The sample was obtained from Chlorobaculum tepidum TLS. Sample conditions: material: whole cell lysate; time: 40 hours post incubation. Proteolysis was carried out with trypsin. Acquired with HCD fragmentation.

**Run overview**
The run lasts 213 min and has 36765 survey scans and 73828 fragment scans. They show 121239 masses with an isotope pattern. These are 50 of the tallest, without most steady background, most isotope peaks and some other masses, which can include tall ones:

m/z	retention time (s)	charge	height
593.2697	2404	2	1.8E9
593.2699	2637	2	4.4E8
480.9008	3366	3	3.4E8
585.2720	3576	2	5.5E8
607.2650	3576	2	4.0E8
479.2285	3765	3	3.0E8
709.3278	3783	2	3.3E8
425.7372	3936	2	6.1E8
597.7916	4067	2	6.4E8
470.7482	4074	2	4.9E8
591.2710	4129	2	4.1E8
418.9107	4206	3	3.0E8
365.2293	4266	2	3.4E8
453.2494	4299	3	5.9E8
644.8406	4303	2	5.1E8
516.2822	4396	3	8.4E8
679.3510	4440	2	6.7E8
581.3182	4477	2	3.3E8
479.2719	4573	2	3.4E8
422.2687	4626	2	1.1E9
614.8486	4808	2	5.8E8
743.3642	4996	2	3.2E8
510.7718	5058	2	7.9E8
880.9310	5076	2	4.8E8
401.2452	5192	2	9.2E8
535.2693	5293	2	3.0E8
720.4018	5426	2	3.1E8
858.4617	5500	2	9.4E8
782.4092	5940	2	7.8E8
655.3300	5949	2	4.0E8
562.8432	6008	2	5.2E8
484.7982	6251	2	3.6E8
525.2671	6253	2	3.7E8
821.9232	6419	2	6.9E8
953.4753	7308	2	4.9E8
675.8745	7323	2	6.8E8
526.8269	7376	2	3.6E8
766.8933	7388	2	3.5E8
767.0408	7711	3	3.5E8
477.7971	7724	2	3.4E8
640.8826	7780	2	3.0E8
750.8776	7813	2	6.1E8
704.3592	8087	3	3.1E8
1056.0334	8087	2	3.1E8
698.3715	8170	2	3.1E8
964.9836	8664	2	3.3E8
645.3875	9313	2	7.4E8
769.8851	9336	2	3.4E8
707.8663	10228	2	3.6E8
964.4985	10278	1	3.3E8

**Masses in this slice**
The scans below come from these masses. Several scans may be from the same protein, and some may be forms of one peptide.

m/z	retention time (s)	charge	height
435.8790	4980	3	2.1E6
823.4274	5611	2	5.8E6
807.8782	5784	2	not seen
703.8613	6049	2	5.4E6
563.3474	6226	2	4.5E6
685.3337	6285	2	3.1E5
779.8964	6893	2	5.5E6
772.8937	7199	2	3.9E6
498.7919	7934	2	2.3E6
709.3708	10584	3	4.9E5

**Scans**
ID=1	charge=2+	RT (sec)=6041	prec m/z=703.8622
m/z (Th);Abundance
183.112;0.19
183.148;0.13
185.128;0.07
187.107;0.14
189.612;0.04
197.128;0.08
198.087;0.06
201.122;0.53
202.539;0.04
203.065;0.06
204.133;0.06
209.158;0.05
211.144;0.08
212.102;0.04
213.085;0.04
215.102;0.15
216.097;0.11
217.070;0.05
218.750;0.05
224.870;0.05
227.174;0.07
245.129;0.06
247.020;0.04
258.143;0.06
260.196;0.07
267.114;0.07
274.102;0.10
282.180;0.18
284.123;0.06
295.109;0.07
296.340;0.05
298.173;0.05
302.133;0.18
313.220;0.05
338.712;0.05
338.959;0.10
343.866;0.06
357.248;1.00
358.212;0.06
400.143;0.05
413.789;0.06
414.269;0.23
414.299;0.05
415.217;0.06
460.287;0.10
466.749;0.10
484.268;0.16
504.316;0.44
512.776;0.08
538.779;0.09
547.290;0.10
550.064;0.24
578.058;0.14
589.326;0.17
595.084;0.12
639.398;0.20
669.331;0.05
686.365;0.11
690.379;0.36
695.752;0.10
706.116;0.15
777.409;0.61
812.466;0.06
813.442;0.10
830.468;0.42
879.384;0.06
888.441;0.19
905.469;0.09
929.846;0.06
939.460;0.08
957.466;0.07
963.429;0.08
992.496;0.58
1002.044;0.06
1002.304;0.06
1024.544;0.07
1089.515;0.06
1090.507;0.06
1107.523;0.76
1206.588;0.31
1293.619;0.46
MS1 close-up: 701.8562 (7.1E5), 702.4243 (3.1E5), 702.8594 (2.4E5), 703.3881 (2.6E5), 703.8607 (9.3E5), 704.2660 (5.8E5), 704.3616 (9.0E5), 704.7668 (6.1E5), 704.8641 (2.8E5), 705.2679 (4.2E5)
Fragment annotation: 260.196 [y2 +LK]; 357.248 [y3 +P]; 504.316 [y4 +F]; 690.379 [y6 +GE]; 777.409 [y7 +S]; 905.469 [y8 +Q]; 992.496 [y9 +S]; 1107.523 [y10 +D]; 1206.588 [y11 +V]; 1293.619 [y12 +S]; 201.122 [b2 +IS]; 415.217 [b4 +VD]; 888.441 [y8-NH3]; 1089.515 [y10-H2O]; 1090.507 [y10-NH3]; 183.112 [b2-H2O]; 282.180 [b3-H2O]; 183.148 [PL-CO internal]; 187.107 [SV internal]; 198.087 [SQ-H2O internal]; 203.065 [DS internal]; 211.144 [PL internal]; 215.102 [VD internal]; 216.097 [SQ internal]; 245.129 [FP internal]; 274.102 [SGE internal]; 284.123 [SVD-H2O internal]; 302.133 [SVD internal]; 358.212 [FPL internal]
Top candidate: ISVDSQSGEFPLK, probability 99%
Protein: NAD kinase (nadK, Q8KG83)

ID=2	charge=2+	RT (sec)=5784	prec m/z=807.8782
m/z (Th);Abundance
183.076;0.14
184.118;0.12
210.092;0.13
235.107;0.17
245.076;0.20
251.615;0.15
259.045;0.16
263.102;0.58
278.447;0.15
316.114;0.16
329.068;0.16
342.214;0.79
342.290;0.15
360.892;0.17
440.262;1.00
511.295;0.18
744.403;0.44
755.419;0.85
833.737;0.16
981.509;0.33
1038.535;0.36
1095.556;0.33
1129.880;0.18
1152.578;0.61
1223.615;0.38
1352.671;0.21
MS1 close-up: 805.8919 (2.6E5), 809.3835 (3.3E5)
Fragment annotation: 440.262 [y4]; 511.295 [y5 +A]; 755.419 [y7 +PF]; 981.509 [y9 +PE]; 1038.535 [y10 +G]; 1095.556 [y11 +G]; 1152.578 [y12 +G]; 1223.615 [y13 +A]; 263.102 [b2 +FD]; 235.107 [a2]; 245.076 [DE internal]; 316.114 [DEA internal]
Top candidate: FDEAGGGPEPFAPPAR, probability 99%
Protein: Transcriptional regulator MntR (CT1737, Q8KBP8)

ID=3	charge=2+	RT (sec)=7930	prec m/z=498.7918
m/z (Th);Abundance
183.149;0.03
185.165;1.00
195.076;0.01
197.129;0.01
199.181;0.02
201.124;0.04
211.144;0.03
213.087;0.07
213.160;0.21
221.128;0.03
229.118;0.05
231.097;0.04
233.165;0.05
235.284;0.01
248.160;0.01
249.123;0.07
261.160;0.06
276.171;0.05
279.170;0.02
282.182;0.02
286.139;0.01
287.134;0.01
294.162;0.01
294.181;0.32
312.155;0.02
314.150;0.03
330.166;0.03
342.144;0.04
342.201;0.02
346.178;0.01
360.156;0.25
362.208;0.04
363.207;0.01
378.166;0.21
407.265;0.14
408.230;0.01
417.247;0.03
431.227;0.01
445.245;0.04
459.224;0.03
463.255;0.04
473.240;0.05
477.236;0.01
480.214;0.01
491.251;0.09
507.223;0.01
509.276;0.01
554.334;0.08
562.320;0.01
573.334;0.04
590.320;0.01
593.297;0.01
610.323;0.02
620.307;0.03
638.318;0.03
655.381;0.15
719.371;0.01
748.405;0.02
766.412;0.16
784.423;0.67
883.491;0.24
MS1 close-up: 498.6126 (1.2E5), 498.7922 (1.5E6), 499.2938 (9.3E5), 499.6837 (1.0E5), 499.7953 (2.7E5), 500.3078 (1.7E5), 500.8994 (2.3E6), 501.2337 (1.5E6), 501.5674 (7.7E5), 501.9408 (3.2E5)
Fragment annotation: 294.181 [y2 +FK]; 407.265 [y3 +L]; 554.334 [y4 +F]; 655.381 [y5 +T]; 784.423 [y6 +E]; 883.491 [y7 +V]; 213.160 [b2 +LV]; 342.201 [b3 +E]; 590.320 [b5 +TF]; 276.171 [y2-H2O]; 766.412 [y6-H2O]; 185.165 [a2]; 562.320 [a5]; 201.124 [VE-CO internal]; 213.087 [ET-H2O internal]; 221.128 [TF-CO internal]; 229.118 [VE internal]; 231.097 [ET internal]; 233.165 [FL-CO internal]; 249.123 [TF internal]; 261.160 [FL internal]; 312.155 [VET-H2O internal]; 330.166 [VET internal]; 360.156 [ETF-H2O internal]; 362.208 [TFL internal]; 378.166 [ETF internal]; 408.230 [FLF internal]; 477.236 [VETF internal]; 491.251 [ETFL internal]; 509.276 [TFLF internal]
Top candidate: LVETFLFK, probability 99%
Protein: Transcriptional regulator MntR (CT1737, Q8KBP8)

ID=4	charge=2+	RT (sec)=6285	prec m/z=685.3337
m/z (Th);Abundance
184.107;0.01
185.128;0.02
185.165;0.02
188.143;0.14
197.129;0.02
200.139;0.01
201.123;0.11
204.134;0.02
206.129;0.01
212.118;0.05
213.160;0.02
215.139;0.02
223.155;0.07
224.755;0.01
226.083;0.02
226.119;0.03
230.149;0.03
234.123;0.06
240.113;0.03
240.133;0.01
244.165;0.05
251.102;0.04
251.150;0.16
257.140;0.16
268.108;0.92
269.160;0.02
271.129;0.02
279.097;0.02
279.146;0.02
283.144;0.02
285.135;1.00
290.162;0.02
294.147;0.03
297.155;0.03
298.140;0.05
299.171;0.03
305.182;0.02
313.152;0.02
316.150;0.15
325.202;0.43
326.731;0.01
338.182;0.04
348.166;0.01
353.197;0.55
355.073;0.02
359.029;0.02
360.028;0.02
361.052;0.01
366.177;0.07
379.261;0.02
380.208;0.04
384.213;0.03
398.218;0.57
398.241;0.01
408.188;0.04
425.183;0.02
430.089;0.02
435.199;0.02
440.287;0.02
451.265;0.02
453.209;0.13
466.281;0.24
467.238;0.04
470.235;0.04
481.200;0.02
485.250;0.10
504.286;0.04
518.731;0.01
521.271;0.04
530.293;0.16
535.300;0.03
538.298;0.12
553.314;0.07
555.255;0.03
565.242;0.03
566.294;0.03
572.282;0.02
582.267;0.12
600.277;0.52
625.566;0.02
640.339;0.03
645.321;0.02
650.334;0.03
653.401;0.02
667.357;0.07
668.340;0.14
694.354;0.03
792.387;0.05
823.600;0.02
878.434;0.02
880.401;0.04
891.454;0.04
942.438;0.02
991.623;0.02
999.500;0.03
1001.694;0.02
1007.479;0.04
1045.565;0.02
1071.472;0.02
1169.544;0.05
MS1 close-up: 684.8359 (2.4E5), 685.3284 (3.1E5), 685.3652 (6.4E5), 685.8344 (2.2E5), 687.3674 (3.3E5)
Fragment annotation: 305.182 [y3 +SAK]; 530.293 [y5 +PQ]; 645.321 [y6 +D]; 792.387 [y7 +F]; 891.454 [y8 +V]; 1169.544 [y10 +DY]; 201.123 [b2 +SI]; 316.150 [b3 +D]; 200.139 [y2-H2O]; 298.140 [b3-H2O]
Top candidate: SIDYVFDPQSAK, probability 90%
Protein: NAD kinase (nadK, Q8KG83)

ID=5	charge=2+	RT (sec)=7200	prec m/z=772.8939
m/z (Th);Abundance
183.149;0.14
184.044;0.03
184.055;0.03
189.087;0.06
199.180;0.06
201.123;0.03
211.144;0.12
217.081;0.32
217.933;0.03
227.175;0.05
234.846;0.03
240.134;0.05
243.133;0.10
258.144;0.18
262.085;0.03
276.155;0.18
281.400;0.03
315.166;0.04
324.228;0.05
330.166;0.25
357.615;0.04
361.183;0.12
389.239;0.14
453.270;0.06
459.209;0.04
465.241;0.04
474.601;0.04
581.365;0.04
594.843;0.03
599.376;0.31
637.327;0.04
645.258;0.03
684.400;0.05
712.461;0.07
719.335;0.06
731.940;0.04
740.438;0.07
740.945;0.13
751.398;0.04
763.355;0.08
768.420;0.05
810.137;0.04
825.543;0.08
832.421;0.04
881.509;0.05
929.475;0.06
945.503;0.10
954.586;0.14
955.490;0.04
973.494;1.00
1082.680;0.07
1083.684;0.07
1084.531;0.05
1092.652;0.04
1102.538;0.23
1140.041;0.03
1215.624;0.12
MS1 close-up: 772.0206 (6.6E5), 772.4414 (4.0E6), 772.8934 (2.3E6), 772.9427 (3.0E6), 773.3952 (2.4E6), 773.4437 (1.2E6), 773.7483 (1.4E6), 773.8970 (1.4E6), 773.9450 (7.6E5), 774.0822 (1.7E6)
Fragment annotation: 361.183 [y3 +EGR]; 763.355 [y7]; 973.494 [y9 +PL]; 1102.538 [y10 +E]; 1215.624 [y11 +L]; 217.081 [b2 +SE]; 330.166 [b3 +L]; 955.490 [y9-H2O]; 1084.531 [y10-H2O]; 189.087 [a2]; 183.149 [PL-CO internal]; 199.180 [LL-CO internal]; 201.123 [LS internal]; 211.144 [PL internal]; 227.175 [LL internal]; 243.133 [EL internal]; 453.270 [LLEP internal]
Top candidate: SELLEPLSTVDEGR, probability 90%
Protein: Transcriptional regulator MntR (CT1737, Q8KBP8)

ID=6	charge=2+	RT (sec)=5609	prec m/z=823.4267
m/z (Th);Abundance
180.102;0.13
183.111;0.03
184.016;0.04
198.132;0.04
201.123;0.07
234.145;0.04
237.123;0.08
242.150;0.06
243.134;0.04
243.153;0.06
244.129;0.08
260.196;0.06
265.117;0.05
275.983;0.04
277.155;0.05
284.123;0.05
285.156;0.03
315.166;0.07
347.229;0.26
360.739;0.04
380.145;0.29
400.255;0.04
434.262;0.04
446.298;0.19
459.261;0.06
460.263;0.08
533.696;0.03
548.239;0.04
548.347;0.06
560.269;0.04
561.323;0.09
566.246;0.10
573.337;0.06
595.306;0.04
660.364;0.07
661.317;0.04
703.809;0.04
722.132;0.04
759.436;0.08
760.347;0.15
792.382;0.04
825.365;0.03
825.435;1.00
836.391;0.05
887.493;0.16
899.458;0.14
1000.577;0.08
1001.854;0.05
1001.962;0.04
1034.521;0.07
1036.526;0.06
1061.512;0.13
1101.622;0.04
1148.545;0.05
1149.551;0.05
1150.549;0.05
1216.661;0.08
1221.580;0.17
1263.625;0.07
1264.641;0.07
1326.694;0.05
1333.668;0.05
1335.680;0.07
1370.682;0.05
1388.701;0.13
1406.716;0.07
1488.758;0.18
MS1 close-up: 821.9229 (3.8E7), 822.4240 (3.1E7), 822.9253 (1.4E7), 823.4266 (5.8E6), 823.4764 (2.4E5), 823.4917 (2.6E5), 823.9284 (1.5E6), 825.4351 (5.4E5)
Fragment annotation: none made
Top candidate: no confident match

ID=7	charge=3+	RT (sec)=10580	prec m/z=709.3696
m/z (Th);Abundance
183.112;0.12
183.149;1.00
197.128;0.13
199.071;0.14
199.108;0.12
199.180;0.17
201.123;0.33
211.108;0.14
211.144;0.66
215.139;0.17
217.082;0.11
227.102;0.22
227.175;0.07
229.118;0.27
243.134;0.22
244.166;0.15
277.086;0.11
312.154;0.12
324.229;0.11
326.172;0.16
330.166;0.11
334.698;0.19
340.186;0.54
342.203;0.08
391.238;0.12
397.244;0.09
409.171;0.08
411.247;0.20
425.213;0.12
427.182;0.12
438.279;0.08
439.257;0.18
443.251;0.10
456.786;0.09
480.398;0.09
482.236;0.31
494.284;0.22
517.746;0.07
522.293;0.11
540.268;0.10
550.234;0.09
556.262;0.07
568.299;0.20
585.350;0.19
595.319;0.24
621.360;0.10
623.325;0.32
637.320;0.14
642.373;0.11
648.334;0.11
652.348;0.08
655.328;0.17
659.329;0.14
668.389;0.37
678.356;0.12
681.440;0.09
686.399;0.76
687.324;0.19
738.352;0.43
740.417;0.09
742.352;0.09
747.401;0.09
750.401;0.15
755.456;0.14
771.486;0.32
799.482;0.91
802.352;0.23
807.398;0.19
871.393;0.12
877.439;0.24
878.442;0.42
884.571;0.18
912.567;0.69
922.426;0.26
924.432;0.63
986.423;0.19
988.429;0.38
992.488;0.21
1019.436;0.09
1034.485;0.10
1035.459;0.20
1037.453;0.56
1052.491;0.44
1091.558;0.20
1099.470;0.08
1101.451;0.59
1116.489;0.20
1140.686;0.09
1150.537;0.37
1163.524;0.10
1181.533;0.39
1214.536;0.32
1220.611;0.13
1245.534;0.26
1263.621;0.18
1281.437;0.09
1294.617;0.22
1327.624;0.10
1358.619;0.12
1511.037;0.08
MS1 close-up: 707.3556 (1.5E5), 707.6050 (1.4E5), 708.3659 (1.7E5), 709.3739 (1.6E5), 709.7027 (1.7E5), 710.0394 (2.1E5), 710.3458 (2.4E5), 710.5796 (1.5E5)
Fragment annotation: 425.213 [y3 +SYR]; 482.236 [y4 +G]; 595.319 [y5 +L]; 742.352 [y6 +M(ox)]; 871.393 [y7 +E]; 986.423 [y8 +D]; 1101.451 [y9 +D]; 1214.536 [y10 +L]; 1327.624 [y11 +L]; 438.279 [b4]; 585.350 [b5 +F]; 686.399 [b6 +T]; 799.482 [b7 +I]; 912.567 [b8 +L]; 456.786 [b8 2+]; 1140.686 [b10 +LD]; 678.356 [y6-CH4SO]; 807.398 [y7-CH4SO]; 922.426 [y8-CH4SO]; 1037.453 [y9-CH4SO]; 1150.537 [y10-CH4SO]; 1263.621 [y11-CH4SO]; 668.389 [b6-H2O]; 334.698 [b6-H2O 2+]; 391.238 [b7-H2O 2+]; 771.486 [a7]; 884.571 [a8]; 342.203 [LLD internal]
Top candidate: RLPAFTILLDDEM(ox)LGSYR, probability 99%
Protein: NAD kinase (nadK, Q8KG83)

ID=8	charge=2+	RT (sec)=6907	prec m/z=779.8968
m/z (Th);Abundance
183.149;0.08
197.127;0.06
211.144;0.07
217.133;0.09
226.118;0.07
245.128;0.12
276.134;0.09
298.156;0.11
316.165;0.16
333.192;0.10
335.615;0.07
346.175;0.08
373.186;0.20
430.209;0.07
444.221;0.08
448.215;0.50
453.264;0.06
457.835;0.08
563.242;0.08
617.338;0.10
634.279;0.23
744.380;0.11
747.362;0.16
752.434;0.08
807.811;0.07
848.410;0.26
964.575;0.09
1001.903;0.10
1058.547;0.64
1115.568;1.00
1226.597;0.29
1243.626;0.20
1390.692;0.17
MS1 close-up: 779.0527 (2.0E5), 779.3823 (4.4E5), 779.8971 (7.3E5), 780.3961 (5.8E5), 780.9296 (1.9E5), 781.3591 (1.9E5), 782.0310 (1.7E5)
Fragment annotation: 448.215 [y4]; 563.242 [y5 +D]; 634.279 [y6 +A]; 747.362 [y7 +I]; 848.410 [y8 +T]; 1058.547 [y10 +PL]; 1115.568 [y11 +G]; 1243.626 [y12 +Q]; 1390.692 [y13 +F]; 744.380 [y14 2+ +P]; 316.165 [b3 +APF]; 444.221 [b4 +Q]; 373.186 [y3-H2O]; 430.209 [y4-H2O]; 1226.597 [y12-NH3]; 298.156 [b3-H2O]; 183.149 [PL-CO internal]; 211.144 [PL internal]; 217.133 [PF-CO internal]; 245.128 [PF internal]; 276.134 [FQ internal]
Top candidate: APFQGPLTIADGSER, probability 99%
Protein: Transcriptional regulator MntR (CT1737, Q8KBP8)

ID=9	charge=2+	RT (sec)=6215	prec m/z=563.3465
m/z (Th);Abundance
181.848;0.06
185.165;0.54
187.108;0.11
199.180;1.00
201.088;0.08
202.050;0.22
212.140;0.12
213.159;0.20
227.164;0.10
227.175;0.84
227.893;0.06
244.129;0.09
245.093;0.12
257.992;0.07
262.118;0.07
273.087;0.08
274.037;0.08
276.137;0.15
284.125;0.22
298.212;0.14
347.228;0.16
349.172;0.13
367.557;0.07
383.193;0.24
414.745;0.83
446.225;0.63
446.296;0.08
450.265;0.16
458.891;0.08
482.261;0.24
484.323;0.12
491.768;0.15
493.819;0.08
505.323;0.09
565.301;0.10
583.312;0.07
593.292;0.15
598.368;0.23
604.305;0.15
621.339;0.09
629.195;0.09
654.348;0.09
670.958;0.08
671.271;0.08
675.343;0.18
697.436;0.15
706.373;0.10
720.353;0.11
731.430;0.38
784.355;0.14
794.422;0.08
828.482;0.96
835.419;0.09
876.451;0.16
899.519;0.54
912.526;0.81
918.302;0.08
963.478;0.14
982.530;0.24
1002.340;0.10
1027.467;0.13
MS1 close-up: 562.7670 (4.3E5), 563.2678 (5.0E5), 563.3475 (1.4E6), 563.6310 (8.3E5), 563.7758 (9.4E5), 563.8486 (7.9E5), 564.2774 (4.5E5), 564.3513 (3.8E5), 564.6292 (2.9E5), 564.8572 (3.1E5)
Fragment annotation: 347.228 [y3 +TVK]; 446.296 [y4 +V]; 731.430 [y7 +GEV]; 828.482 [y8 +P]; 414.745 [y8 2+]; 899.519 [y9 +A]; 450.265 [y9 2+]; 227.175 [b2 +LL]; 298.212 [b3 +A]; 199.180 [a2]; 284.125 [PGE internal]; 383.193 [PGEV internal]; 482.261 [PGEVV internal]; 583.312 [PGEVVT internal]
Top candidate: LLAPGEVVTVK, probability 99%
Protein: NAD kinase (nadK, Q8KG83)
Probably mixed in: VLGSAVNPVLR (2+), giving 213.159 [b2]; 484.323 [y4]; 598.368 [y5]; 697.436 [y6]; 912.526 [y9]

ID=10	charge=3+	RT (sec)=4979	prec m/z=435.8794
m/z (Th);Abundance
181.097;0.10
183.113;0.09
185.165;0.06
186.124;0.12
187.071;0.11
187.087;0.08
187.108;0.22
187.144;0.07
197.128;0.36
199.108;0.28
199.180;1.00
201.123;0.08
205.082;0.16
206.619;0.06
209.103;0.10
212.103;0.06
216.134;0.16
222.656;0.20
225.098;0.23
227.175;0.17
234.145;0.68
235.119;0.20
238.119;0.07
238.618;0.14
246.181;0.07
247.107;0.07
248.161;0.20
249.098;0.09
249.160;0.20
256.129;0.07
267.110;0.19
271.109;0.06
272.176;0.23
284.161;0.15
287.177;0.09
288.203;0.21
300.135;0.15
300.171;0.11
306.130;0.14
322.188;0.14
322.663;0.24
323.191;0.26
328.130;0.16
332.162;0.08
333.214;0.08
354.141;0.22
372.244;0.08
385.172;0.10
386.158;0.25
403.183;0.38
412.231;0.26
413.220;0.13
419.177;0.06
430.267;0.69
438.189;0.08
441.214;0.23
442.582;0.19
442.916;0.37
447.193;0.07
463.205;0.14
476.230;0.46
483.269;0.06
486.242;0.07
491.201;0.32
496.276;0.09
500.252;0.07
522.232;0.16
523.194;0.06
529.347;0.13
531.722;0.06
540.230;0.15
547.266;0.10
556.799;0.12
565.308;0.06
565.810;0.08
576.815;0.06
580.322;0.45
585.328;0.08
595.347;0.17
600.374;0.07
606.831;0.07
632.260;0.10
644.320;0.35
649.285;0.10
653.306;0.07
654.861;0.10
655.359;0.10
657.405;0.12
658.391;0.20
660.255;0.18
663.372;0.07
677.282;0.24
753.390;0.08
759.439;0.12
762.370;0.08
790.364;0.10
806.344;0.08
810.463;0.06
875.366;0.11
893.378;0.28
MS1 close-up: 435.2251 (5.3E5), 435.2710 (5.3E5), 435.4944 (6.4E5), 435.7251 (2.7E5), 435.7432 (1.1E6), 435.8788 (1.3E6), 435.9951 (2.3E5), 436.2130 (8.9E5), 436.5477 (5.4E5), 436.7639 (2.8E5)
Fragment annotation: 205.082 [y2 +GE]; 306.130 [y3 +T]; 403.183 [y4 +P]; 806.344 [y7 +HEH]; 893.378 [y8 +S]; 447.193 [y8 2+]; 540.230 [y9 2+ +W]; 227.175 [b2 +LL]; 187.071 [y2-H2O]; 385.172 [y4-H2O]; 522.232 [y5-H2O]; 875.366 [y8-H2O]; 438.189 [y8-H2O 2+]; 199.180 [a2]
Top candidate: LLWSHEHPTGE, probability 99%
Protein: NAD kinase (nadK, Q8KG83)

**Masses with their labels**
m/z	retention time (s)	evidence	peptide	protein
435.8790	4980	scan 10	LLWSHEHPTGE	nadK
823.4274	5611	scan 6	unassigned	-
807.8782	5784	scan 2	FDEAGGGPEPFAPPAR	Transcriptional regulator MntR (Q8KBP8)
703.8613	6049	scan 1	ISVDSQSGEFPLK	nadK
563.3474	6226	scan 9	LLAPGEVVTVK	nadK
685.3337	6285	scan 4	SIDYVFDPQSAK	nadK
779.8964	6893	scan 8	APFQGPLTIADGSER	Transcriptional regulator MntR (Q8KBP8)
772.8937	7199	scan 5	SELLEPLSTVDEGR	Transcriptional regulator MntR (Q8KBP8)
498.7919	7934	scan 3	LVETFLFK	Transcriptional regulator MntR (Q8KBP8)
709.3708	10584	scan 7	RLPAFTILLDDEM(ox)LGSYR	nadK

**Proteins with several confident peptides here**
- Scans 1, 4, 7, 9 and 10: 5 peptides of NAD kinase (nadK, Q8KG83). These scans cover residues 29-40, 146-163, 219-231, 239-249 and 273-283 of its 283 residues.
- Scans 2, 3, 5 and 8: 4 peptides of Transcriptional regulator MntR (CT1737, Q8KBP8). These scans cover residues 108-115, 168-181, 216-230 and 251-266 of its 271 residues.